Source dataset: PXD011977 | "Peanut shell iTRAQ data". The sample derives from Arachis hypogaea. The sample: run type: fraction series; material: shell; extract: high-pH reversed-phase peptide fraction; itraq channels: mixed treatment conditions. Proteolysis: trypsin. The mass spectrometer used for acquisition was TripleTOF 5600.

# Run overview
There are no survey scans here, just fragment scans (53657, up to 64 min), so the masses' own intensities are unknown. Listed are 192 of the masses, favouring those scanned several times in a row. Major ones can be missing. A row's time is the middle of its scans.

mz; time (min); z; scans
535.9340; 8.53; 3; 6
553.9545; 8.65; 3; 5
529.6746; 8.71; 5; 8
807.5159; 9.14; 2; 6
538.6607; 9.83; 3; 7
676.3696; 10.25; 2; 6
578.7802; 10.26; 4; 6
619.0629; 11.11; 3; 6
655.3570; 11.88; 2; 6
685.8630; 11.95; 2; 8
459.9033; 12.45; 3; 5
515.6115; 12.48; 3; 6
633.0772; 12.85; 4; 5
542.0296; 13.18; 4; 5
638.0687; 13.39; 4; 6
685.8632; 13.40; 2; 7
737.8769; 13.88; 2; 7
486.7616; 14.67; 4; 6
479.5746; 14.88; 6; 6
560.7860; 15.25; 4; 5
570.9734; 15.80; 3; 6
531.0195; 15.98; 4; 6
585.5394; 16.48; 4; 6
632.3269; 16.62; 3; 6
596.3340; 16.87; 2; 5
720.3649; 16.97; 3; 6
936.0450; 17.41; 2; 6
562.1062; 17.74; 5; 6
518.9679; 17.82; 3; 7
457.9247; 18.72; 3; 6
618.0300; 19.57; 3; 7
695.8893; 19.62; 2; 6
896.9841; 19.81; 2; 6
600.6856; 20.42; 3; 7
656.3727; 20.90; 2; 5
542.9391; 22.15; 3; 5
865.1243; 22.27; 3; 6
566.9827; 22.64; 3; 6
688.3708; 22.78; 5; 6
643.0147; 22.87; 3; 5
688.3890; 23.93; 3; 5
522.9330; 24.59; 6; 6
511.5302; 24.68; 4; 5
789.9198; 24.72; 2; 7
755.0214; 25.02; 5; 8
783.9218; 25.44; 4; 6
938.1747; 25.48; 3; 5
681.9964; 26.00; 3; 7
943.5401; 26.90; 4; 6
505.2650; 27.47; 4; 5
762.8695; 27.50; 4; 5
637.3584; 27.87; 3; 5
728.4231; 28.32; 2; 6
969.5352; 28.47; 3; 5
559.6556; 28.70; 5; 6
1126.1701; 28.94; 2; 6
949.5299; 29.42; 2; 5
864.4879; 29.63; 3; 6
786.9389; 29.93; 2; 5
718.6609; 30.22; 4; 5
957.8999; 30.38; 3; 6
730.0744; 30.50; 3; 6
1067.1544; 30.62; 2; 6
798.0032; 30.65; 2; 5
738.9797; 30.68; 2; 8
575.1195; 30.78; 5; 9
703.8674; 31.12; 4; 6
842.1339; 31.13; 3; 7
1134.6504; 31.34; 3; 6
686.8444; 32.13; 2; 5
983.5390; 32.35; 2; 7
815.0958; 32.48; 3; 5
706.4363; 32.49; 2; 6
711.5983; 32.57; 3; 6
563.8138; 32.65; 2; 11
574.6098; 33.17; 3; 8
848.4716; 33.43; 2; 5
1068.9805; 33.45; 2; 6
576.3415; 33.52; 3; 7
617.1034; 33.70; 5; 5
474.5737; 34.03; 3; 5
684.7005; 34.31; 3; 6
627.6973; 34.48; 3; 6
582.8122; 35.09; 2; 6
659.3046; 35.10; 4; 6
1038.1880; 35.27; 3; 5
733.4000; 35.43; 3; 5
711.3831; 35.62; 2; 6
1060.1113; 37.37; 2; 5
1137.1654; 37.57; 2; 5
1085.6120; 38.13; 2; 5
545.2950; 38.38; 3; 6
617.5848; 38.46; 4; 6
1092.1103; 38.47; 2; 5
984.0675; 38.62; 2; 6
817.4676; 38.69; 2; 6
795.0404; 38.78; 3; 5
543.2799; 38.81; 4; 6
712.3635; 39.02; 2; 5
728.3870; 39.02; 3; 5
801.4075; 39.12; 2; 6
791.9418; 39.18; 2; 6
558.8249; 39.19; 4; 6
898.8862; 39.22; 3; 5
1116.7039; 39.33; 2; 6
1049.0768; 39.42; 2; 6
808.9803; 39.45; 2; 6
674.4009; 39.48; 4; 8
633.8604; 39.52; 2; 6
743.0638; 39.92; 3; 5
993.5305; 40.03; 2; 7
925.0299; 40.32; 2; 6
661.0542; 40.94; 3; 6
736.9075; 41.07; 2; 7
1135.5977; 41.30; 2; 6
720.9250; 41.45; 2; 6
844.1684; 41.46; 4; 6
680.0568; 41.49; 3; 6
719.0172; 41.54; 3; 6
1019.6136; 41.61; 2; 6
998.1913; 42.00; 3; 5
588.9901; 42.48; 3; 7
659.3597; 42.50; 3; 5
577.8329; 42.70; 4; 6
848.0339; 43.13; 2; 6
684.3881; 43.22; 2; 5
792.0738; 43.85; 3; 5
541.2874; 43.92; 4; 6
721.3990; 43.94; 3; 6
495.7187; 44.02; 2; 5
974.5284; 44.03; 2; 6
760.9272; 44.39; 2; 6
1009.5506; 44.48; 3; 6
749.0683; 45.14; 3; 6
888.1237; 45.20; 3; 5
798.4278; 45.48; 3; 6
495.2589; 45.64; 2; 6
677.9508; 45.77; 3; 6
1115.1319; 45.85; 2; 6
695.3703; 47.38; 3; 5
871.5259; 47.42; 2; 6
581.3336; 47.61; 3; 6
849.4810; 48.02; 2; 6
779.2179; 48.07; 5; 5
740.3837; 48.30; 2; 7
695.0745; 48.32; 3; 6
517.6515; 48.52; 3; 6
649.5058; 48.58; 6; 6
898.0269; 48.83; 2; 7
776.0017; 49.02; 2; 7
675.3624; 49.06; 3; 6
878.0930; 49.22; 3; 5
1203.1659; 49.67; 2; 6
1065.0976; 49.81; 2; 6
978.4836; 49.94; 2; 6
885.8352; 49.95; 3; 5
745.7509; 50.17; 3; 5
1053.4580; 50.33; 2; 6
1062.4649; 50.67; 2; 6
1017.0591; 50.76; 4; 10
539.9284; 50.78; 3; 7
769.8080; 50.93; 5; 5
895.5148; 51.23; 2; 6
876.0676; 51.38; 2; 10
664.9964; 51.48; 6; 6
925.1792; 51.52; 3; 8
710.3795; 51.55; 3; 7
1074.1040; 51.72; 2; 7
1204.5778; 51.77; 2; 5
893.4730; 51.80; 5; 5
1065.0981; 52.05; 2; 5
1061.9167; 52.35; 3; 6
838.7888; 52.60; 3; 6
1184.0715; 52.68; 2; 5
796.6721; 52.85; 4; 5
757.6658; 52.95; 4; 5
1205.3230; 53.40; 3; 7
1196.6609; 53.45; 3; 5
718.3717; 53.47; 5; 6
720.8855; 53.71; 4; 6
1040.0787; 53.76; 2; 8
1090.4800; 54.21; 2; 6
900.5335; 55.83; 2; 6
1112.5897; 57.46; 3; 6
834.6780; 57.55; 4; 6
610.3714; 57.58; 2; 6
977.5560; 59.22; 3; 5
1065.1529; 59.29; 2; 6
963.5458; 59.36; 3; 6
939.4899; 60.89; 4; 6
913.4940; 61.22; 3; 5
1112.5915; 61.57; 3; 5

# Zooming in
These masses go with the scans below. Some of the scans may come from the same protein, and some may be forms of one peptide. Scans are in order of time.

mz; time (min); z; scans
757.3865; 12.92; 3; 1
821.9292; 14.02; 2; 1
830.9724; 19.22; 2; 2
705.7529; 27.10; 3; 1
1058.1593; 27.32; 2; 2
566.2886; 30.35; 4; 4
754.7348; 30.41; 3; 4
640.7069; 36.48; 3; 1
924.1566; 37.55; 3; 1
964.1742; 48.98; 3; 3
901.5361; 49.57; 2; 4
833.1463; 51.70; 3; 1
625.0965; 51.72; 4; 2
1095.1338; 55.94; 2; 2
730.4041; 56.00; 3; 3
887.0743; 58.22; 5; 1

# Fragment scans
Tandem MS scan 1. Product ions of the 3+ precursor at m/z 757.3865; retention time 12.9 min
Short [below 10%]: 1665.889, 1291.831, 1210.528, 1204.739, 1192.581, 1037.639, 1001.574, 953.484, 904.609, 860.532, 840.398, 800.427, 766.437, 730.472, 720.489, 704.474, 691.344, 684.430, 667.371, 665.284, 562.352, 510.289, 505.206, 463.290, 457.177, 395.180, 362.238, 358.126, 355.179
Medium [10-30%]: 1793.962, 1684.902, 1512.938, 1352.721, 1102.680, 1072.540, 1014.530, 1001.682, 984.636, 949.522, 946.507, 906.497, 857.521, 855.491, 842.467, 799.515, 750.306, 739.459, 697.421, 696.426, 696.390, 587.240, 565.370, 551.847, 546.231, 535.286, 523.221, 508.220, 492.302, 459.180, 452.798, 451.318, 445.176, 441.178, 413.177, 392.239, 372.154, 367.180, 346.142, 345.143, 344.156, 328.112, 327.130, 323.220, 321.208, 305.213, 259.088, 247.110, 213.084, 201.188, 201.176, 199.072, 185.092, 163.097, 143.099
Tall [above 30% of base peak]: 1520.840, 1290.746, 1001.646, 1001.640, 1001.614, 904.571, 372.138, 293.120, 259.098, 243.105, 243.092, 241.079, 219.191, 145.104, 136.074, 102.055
Matched peaks:
y3 720.489
y5 904.571
y5^2+ 452.798
y6 1001.640
y7 1102.680
y7^2+ 551.847
y9 1290.746
y11 1520.840
y12^2+ 842.467
y13^2+ 906.497
y15^2+ 1014.530
b3 372.138
b4 459.180
b5 587.240
b6 750.306
y12-H2O 1665.889
y13-H2O 1793.962
internal PSLK(itraq8) 730.472
immonium E 102.055
immonium Y 136.074
tag ion 305.213
Best hit: (ac)-AEESQYETSTTPPSLK(itraq8)R 99%

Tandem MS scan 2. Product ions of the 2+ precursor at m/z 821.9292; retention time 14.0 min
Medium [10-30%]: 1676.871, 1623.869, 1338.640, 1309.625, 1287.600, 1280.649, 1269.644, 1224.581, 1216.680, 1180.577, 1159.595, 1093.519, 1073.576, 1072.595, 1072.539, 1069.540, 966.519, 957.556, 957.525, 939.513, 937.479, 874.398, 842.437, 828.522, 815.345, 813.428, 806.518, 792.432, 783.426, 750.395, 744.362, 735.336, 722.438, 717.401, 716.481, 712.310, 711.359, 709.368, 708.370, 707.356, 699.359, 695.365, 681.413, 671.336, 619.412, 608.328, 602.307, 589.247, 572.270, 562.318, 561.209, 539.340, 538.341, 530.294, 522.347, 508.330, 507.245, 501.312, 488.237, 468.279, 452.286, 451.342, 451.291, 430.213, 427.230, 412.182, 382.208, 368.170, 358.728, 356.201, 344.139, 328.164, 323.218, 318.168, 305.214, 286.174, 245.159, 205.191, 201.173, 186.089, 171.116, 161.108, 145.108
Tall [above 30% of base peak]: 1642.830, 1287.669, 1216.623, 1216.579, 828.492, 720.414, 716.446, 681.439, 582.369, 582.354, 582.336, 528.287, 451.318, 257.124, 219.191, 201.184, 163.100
Matched peaks:
y1 451.318
y2 582.354
y3 681.439
y4 828.492
y5 957.525
y7 1159.595
y8 1216.623
y9 1287.669
y10^2+ 708.370
b2 171.116
b5 427.230
b9 815.345
y5-H2O 939.513
y9-H2O 1269.644
y10-H2O^2+ 699.359
precursor 1642.830
internal AGQ 257.124
internal AGQA 328.164
tag ion 305.214
Best hit: VAGQAGSDEFVMK(itraq8) 99%

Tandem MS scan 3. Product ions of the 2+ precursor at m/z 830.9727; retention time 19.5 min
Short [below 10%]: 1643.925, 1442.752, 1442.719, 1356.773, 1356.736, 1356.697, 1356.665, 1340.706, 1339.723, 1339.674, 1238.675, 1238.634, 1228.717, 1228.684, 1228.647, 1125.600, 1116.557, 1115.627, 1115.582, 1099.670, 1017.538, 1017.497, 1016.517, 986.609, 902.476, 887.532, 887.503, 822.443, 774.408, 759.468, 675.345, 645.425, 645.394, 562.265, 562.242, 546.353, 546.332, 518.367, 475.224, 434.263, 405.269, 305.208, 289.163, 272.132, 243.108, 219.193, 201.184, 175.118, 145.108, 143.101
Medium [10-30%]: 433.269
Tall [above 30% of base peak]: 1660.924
Matched peaks:
y1 175.118
y2 289.163
y4 475.224
y5 562.265
y6 675.345
y7 774.408
y8 902.476
y9 1016.517
y10 1115.582
y11 1228.647
b1 433.269
b2 546.353
b3 645.425
b4 759.468
b5 887.532
b6 986.609
b7 1099.670
y2-NH3 272.132
a1 405.269
a2 518.367
precursor-NH3^2+ 822.443
precursor 1660.924
Best hit: (itraq8)-QLVNQVISGENR 99%

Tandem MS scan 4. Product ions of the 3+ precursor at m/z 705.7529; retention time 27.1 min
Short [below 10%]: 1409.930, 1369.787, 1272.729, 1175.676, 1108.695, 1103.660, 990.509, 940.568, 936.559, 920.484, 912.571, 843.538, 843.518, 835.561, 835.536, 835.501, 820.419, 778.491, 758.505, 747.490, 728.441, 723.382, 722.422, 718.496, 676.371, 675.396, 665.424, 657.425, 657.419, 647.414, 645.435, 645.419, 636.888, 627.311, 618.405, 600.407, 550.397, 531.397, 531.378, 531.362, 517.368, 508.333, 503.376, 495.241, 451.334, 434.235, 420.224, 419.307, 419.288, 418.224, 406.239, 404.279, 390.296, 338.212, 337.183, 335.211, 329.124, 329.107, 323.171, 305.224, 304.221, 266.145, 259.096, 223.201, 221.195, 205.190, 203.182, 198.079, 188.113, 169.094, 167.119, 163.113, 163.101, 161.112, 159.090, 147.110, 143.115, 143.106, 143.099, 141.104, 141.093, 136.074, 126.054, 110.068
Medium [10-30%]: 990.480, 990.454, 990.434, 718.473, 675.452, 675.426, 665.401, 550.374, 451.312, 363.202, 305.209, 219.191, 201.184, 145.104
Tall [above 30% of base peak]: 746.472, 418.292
Matched peaks:
y1 451.312
y2 550.374
y3 665.424
y4 778.491
y5 835.501
y6 936.559
y9 1175.676
y10 1272.729
y10^2+ 636.888
y11 1369.787
b1 418.292
b2 531.378
b3 618.405
b4 675.426
b5 746.472
b6 843.518
b7 940.568
y3-H2O 647.414
b3-H2O 600.407
b4-H2O 657.425
b5-H2O 728.441
a1 390.296
a2 503.376
a5 718.473
a7 912.571
internal APP 266.145
internal GAPP 323.171
internal PPAA 337.183
internal APPP 363.202
internal PPPAA 434.235
tag ion 305.209
Best hit: (itraq8)-LLSGAPPPAATGLDVK(itraq8) 99%

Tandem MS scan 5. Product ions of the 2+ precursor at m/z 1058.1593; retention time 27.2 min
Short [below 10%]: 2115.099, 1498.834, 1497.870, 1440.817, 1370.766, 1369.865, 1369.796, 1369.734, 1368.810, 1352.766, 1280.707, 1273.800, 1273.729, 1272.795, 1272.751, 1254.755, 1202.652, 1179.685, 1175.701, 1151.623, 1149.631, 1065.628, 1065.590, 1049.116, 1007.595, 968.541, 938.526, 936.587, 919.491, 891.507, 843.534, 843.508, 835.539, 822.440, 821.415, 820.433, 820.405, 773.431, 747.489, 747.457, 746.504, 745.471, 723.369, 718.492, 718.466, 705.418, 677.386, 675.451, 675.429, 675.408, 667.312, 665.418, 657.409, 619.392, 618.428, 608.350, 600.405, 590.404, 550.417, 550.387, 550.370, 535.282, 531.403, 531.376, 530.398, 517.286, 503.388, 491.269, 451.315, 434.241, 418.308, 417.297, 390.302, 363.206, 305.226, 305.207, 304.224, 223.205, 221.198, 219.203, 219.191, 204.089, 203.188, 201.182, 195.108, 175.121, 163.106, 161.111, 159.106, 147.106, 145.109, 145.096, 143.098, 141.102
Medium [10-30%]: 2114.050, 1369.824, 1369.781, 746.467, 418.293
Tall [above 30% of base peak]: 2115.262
Same neutral mass as scan 4, in a different charge state and at about the same time. Shared peaks include scan 4's b5, b6, y1, y2, y3, y9, y10 and y11.
Matched peaks:
y1 451.315
y2 550.387
y3 665.418
y7 1007.595
y9 1175.701
y10 1272.751
y11 1369.796
y12 1440.817
y13 1497.870
b1 418.293
b2 531.376
b4 675.429
b5 746.467
b6 843.534
b10 1179.685
y10-H2O 1254.755
y11-NH3 1352.766
b3-H2O 600.405
b4-H2O 657.409
a1 390.302
a2 503.388
a3 590.404
precursor-H2O^2+ 1049.116
precursor 2115.262
internal PPPAAT 535.282
Best hit: (itraq8)-LLSGAPPPAATGLDVK(itraq8) 99%

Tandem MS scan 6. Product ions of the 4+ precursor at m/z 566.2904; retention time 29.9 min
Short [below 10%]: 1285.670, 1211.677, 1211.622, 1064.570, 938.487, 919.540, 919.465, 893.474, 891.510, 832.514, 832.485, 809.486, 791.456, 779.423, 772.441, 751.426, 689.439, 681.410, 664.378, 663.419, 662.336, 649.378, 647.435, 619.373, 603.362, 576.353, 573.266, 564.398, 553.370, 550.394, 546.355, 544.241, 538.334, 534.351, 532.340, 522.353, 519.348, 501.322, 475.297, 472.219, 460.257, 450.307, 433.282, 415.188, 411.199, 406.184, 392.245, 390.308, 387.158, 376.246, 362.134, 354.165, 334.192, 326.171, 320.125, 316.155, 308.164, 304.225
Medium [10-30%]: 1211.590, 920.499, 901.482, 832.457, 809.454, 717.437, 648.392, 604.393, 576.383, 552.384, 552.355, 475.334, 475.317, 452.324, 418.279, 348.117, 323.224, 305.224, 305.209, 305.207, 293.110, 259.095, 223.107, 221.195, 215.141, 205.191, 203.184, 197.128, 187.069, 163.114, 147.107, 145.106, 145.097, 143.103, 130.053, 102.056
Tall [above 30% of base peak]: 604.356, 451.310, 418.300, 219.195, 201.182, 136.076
Matched peaks:
y1 451.310
y2 552.355
y3 681.410
y5 809.454
y6 938.487
b1 418.300
b2 475.317
b3 604.356
b4 717.437
b5 832.485
b8 1211.622
y2-H2O 534.351
y3-NH3 664.378
y5-H2O 791.456
y6-H2O 920.499
b6-H2O 901.482
b7-H2O 1064.570
a1 390.308
a3 576.353
immonium E 102.056
immonium Y 136.076
tag ion 305.209
Best hit: (itraq8)-LGELDSYEIEGAETK(itraq8) 99%

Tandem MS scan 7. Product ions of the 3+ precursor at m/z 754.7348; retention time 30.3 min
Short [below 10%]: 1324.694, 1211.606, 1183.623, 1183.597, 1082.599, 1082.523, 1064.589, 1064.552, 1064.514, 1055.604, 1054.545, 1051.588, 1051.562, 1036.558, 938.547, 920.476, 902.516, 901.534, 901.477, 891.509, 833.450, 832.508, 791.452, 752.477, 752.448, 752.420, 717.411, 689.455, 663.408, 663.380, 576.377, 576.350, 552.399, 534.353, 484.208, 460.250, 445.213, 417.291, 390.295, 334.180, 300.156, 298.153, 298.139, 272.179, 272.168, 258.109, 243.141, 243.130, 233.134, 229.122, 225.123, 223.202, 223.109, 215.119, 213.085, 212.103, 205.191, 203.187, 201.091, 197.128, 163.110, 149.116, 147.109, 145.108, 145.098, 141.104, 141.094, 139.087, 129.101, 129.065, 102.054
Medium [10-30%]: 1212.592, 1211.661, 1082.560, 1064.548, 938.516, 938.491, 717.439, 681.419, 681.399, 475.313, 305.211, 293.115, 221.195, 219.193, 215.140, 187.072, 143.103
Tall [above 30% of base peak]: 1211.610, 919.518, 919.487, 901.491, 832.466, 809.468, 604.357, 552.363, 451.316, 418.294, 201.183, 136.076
Same neutral mass as scan 6, at another charge and at about the same time. Recurring here: scan 6's b3, b4, b5, b8, y1, y2, y3 and y5.
Matched peaks:
y1 451.316
y2 552.363
y3 681.399
y4 752.448
y5 809.468
y6 938.516
y7 1051.588
b1 418.294
b2 475.313
b3 604.357
b4 717.439
b5 832.466
b6 919.518
b7 1082.560
b8 1211.610
b9 1324.694
y2-H2O 534.353
y3-H2O 663.408
y5-H2O 791.452
b6-H2O 901.491
b7-H2O 1064.552
a1 390.295
a3 576.377
a6 891.509
internal GA 129.065
internal GE 187.072
internal EGA 258.109
internal GEL 300.156
immonium E 102.054
immonium Y 136.076
tag ion 305.211
Best hit: (itraq8)-LGELDSYEIEGAETK(itraq8) 99%

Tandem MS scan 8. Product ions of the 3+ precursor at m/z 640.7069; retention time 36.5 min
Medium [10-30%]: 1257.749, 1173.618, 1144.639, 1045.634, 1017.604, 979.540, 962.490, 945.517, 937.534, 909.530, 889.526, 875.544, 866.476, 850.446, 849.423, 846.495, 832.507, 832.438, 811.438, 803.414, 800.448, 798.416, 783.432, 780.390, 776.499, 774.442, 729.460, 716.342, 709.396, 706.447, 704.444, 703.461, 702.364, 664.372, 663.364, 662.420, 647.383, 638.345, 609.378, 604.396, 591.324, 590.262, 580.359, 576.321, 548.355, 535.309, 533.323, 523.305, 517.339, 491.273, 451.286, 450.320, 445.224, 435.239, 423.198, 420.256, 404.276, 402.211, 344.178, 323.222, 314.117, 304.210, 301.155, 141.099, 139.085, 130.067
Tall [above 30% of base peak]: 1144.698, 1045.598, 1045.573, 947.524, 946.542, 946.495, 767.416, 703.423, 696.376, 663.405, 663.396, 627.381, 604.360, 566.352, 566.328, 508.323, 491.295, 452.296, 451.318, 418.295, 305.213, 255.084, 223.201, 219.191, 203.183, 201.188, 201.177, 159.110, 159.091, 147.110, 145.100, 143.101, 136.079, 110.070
Matched peaks:
y1 451.318
y2 566.352
y3 663.396
y5 875.544
b1 491.295
b5 889.526
b6 946.542
b7 1045.598
b9 1257.749
a7 1017.604
immonium W 159.091
tag ion 305.213
Best hit: (itraq8)-WLVEGGVVLPDK(itraq8) 99%

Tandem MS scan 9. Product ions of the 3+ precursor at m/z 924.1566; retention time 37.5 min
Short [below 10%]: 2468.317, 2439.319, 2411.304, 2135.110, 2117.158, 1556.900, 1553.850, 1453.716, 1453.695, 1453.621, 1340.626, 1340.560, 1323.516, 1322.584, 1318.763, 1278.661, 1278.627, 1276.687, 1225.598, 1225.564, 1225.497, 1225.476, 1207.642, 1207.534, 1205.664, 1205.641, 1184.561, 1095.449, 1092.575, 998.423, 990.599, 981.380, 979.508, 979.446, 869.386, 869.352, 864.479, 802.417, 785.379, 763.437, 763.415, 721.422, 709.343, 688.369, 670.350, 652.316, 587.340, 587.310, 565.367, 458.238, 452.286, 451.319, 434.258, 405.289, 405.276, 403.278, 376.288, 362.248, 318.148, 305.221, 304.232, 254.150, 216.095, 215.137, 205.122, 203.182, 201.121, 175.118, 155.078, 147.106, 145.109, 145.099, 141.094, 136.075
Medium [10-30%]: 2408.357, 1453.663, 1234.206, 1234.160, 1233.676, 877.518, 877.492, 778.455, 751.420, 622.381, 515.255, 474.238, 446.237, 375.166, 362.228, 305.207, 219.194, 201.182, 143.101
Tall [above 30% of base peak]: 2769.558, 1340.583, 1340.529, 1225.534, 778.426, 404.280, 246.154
Matched peaks:
y1 175.118
y2 246.154
y4 458.238
y5 515.255
y6 652.316
y7 709.343
y8 869.352
y9 998.423
y12 1225.534
b1 404.280
b4 721.422
b5 778.426
b6 877.518
b7 990.599
b9 1205.664
b10 1318.763
b21^2+ 1205.641
y6-NH3^2+ 318.148
y9-NH3 981.380
y12-H2O 1207.534
a1 376.288
internal PGYG 375.166
immonium Y 136.075
Best hit: (itraq8)-VPGYGVITNIINGGLEC(cam)GHGPDAR 99%

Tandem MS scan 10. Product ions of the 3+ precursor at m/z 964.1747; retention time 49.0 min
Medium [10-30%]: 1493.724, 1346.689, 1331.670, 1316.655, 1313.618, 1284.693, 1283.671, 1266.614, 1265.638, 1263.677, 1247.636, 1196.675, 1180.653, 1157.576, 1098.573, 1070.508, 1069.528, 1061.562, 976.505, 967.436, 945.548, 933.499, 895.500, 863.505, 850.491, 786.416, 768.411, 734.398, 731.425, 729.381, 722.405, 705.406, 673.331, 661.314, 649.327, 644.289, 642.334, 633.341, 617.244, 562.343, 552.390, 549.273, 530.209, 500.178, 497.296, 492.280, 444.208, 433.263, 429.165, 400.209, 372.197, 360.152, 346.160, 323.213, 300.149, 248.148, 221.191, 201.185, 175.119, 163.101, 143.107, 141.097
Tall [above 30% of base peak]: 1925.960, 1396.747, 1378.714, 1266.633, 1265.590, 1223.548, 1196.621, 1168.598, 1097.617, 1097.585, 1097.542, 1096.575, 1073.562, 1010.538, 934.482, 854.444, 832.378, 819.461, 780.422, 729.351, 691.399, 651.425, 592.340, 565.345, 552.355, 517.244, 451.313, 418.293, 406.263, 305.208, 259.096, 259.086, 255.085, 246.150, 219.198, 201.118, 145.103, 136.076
Matched peaks:
y1 451.313
y8 1097.617
y10 1283.671
y10^2+ 642.334
b1 406.263
b6 934.482
b7 1097.542
b8 1196.621
y4-NH3 722.405
y10-NH3 1266.633
y10-H2O^2+ 633.341
immonium Y 136.076
Best hit: (itraq8)-TDGQDLYVRLAAADIGSTSSNK(itraq8) 25%

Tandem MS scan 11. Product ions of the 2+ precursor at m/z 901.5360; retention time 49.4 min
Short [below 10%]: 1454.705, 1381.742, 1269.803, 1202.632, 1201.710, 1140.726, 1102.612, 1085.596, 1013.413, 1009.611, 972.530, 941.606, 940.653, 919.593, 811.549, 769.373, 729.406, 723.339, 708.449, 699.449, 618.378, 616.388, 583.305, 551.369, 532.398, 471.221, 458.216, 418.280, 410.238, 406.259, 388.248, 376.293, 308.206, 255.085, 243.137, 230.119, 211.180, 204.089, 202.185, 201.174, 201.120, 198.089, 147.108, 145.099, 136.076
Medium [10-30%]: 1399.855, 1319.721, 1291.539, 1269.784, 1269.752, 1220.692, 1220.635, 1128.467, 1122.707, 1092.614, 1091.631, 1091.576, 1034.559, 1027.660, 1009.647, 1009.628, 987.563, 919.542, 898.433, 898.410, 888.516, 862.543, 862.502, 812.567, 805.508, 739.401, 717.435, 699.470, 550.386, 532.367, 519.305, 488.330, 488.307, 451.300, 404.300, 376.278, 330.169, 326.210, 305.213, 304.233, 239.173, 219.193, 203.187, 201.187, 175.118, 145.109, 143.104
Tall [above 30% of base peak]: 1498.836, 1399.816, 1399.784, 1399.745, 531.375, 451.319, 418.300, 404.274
Matched peaks:
y1 451.319
y5 972.530
y6 1085.596
b1 404.274
b2 519.305
b3 618.378
b4 717.435
b8 1220.692
y9-NH3 1381.742
a1 376.293
tag ion 305.213
Best hit: (itraq8)-VDVVLNEFMK(itraq8) 90%

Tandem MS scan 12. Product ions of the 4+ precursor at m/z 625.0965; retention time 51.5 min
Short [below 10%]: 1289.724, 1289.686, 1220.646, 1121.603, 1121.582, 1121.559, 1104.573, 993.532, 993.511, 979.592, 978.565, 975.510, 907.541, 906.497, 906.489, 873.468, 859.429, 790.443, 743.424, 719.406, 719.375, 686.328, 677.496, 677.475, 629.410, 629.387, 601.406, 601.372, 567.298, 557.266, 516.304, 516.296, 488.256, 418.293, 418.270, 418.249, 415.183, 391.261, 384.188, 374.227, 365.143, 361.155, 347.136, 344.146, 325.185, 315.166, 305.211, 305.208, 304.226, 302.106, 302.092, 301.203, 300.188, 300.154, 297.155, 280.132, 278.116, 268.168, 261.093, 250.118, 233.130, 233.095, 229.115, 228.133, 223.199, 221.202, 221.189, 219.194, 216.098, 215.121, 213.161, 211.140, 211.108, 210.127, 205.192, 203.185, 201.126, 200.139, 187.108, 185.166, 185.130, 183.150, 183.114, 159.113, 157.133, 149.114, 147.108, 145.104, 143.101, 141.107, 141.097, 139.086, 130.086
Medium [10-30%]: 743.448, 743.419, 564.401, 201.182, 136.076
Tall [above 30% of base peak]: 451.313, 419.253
Matched peaks:
y1 451.313
y2 564.401
y3 677.496
y5 907.541
y6 978.565
b1 419.253
b2 516.304
b3 629.387
b4 743.424
b5 906.497
b6 993.532
b7 1121.582
b8 1220.646
b6-H2O 975.510
b7-NH3 1104.573
b9-H2O 1289.686
a1 391.261
a3 601.406
internal VS-CO 159.113
internal VS 187.108
internal LN-CO 200.139
internal SQ 216.098
internal LN 228.133
internal DI 229.115
internal SQV-H2O 297.155
internal LAD 300.154
internal SVL 300.188
internal SQV 315.166
internal PLN 325.185
internal NYS 365.143
internal LADD 415.183
immonium Y 136.076
tag ion 305.211
Best hit: (itraq8)-NPLNYSQVSVLADDILK(itraq8) 99%

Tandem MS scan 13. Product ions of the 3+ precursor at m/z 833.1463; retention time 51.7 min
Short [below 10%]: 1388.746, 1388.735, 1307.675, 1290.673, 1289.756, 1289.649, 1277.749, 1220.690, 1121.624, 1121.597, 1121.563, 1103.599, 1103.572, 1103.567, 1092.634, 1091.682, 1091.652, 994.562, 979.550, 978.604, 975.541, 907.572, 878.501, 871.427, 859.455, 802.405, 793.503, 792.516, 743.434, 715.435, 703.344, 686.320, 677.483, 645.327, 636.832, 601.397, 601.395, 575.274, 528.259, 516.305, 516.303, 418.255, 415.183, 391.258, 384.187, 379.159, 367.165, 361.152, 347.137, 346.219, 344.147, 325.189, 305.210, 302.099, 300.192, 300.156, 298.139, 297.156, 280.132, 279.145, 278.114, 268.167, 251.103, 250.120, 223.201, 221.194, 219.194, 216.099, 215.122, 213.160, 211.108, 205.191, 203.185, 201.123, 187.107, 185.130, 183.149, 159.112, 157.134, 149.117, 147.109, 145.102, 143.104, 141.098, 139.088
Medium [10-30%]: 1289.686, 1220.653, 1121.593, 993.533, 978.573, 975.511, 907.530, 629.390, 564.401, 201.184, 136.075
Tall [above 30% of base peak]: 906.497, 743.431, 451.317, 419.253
The same neutral mass as scan 12, in a different charge state and at about the same time. Shared peaks include scan 12's b6, b7, b8, y1, y2, y3, y5 and y6.
Matched peaks:
y1 451.317
y2 564.401
y3 677.483
y4 792.516
y5 907.530
y6 978.573
y7 1091.652
y9 1277.749
b1 419.253
b2 516.305
b3 629.390
b4 743.434
b5 906.497
b6 993.533
b7 1121.593
b8 1220.653
b9 1307.675
b6-H2O 975.511
b7-H2O 1103.572
b9-H2O 1289.686
b9-NH3 1290.673
b10-H2O 1388.746
a1 391.258
a3 601.397
a4 715.435
a5 878.501
internal LA-CO 157.134
internal VS-CO 159.112
internal LA 185.130
internal VS 187.107
internal VL 213.160
internal SQ 216.099
internal NY-CO 250.120
internal YS 251.103
internal NY 278.114
internal LAD 300.156
internal SVL 300.192
internal ADD 302.099
internal PLN 325.189
internal YSQ-H2O 361.152
internal YSQ 379.159
internal LADD 415.183
immonium Y 136.075
tag ion 305.210
Best hit: (itraq8)-NPLNYSQVSVLADDILK(itraq8) 99%

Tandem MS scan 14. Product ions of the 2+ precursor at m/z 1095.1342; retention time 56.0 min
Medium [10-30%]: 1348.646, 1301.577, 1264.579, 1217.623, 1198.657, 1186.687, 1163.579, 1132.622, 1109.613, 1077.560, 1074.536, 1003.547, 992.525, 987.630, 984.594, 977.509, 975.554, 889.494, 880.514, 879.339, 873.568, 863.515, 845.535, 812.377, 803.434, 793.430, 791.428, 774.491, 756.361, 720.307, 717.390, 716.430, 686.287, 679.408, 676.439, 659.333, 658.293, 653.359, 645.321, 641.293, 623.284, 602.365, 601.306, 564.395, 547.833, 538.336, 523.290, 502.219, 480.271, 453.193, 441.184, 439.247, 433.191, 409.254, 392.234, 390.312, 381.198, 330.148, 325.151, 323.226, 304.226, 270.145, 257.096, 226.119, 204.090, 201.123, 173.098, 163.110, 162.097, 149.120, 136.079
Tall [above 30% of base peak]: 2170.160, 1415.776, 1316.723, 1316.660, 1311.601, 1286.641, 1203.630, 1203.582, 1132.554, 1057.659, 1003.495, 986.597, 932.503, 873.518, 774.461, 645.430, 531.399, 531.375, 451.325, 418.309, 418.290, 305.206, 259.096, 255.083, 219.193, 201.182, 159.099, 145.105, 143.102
Matched peaks:
y6 602.365
y9 803.434
y11 1003.495
y12 1132.554
y13 1203.582
y14 1316.660
y15 1415.776
b1 418.290
b2 531.375
b3 645.430
b4 774.461
b5 873.518
b6 986.597
b7 1057.659
b8 1186.687
a5 845.535
Best hit: (itraq8)-LINEVLAEAESGGSGIVAR 99%

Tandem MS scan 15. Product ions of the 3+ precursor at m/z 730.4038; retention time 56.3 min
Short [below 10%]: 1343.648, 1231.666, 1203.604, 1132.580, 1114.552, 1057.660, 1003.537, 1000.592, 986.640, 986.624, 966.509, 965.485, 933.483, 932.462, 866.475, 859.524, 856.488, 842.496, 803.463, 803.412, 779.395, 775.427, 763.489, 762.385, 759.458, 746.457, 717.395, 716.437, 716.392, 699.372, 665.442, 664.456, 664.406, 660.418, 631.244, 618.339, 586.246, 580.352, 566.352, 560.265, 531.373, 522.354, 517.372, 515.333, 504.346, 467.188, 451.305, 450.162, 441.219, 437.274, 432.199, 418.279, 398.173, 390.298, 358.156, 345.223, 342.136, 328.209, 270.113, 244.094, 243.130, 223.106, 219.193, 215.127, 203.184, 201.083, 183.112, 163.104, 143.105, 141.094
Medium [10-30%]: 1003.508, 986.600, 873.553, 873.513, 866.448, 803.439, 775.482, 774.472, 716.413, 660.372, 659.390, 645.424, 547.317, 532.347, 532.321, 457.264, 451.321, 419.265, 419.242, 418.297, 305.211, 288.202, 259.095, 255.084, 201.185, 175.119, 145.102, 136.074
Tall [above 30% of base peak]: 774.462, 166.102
Same neutral mass as scan 14, in a different charge state and at about the same time. Recurring here: that scan's b1, b2, b3, b4, b7, y9, y11 and y13.
Matched peaks:
y1 175.119
y3 345.223
y5 515.333
y7 659.390
y8 716.413
y9 803.439
y10 932.462
y11 1003.508
y12 1132.580
y13 1203.604
b1 418.297
b2 531.373
b3 645.424
b4 774.462
b6 986.624
b7 1057.660
y8-NH3 699.372
y12-H2O 1114.552
a1 390.298
tag ion 305.211
Best hit: (itraq8)-LINEVLAEAESGGSGIVAR 99%

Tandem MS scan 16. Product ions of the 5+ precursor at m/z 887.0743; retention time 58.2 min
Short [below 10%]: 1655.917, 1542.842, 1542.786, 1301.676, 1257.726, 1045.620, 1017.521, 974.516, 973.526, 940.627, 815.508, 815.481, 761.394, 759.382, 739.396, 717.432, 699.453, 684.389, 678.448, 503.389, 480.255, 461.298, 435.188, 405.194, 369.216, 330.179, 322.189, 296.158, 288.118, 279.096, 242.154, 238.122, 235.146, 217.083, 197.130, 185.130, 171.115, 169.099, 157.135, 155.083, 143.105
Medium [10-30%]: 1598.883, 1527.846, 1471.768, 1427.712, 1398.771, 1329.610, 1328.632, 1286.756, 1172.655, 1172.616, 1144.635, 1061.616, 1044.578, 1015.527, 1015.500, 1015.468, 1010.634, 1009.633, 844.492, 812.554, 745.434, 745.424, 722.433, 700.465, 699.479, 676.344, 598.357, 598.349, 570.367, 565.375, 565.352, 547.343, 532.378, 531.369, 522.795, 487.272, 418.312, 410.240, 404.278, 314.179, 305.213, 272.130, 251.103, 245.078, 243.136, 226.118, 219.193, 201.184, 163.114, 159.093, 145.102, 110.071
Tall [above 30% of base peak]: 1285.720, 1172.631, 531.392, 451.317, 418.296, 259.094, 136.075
Matched peaks:
y1 451.317
y2 565.352
y3 678.448
y4 815.508
y8 1301.676
y10 1471.768
y11 1542.842
y12 1655.917
b1 404.278
b2 461.298
b3 598.357
b4 745.434
b5 844.492
b6 973.526
b6^2+ 487.272
b7 1044.578
b7^2+ 522.795
b8 1172.631
b9 1285.720
b11 1527.846
b12 1598.883
a3 570.367
a4 717.432
a8 1144.635
a9 1257.726
internal SEA 288.118
internal GVDY 435.188
immonium H 110.071
immonium Y 136.075
tag ion 305.213
Best hit: (itraq8)-VGHFVEAQILEAIGVDYVDESEALAVADEQNHINK(itraq8) 50%; (itraq8)-VGHFVEAQILEALGVDYVDESEALAVADEQNHINK(itraq8) 50%

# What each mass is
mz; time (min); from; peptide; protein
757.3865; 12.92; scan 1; (ac)-AEESQYETSTTPPSLK(itraq8)R; K Homology domain-containing protein (A0A444YVT5)
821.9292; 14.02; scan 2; VAGQAGSDEFVMK(itraq8); K Homology domain-containing protein (A0A444YVT5)
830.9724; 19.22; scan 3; (itraq8)-QLVNQVISGENR; K Homology domain-containing protein (A0A444YVT5)
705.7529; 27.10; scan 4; (itraq8)-LLSGAPPPAATGLDVK(itraq8); K Homology domain-containing protein (A0A444YVT5)
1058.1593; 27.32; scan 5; (itraq8)-LLSGAPPPAATGLDVK(itraq8); K Homology domain-containing protein (A0A444YVT5)
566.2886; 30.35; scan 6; (itraq8)-LGELDSYEIEGAETK(itraq8); ATP synthase subunit gamma (A0A445B3M2)
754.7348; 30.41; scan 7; (itraq8)-LGELDSYEIEGAETK(itraq8); ATP synthase subunit gamma (A0A445B3M2)
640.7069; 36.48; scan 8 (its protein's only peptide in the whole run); (itraq8)-WLVEGGVVLPDK(itraq8); Methyltransferase domain-containing protein (A0A444YZD2) (rests on one peptide)
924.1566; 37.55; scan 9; (itraq8)-VPGYGVITNIINGGLEC(cam)GHGPDAR; chitinase (A0A445EUL2)
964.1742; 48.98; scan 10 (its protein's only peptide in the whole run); (itraq8)-TDGQDLYVRLAAADIGSTSSNK(itraq8) (only a guess); non-specific serine/threonine protein kinase (A0A444WXY1), if the peptide is right (rests on one peptide)
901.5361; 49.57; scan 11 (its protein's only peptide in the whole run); (itraq8)-VDVVLNEFMK(itraq8); (+)-neomenthol dehydrogenase (A0A445ADL2) (rests on one peptide)
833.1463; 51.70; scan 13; (itraq8)-NPLNYSQVSVLADDILK(itraq8); ATP synthase subunit gamma (A0A445B3M2)
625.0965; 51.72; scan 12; (itraq8)-NPLNYSQVSVLADDILK(itraq8); ATP synthase subunit gamma (A0A445B3M2)
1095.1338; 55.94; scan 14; (itraq8)-LINEVLAEAESGGSGIVAR; K Homology domain-containing protein (A0A444YVT5)
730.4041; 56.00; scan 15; (itraq8)-LINEVLAEAESGGSGIVAR; K Homology domain-containing protein (A0A444YVT5)
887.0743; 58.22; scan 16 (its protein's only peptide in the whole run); (itraq8)-VGHFVEAQILEAIGVDYVDESEALAVADEQNHINK(itraq8) (I or L uncertain); Pyridoxal 5'-phosphate synthase-like subunit PDX1 (A0A444XCB7) (rests on one peptide)

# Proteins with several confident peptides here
- Scans 1, 2, 3, 4, 5, 14 and 15: 5 peptides of K Homology domain-containing protein (Ahy_B06g085850, A0A444YVT5). These scans cover residues 2-18, 70-85, 191-209, 211-223 and 283-294 of its 638 residues.
- Scans 6, 7, 12 and 13: 2 peptides of ATP synthase subunit gamma (Ahy_A10g047851, A0A445B3M2). These scans cover residues 171-187 and 230-244 of its 321 residues.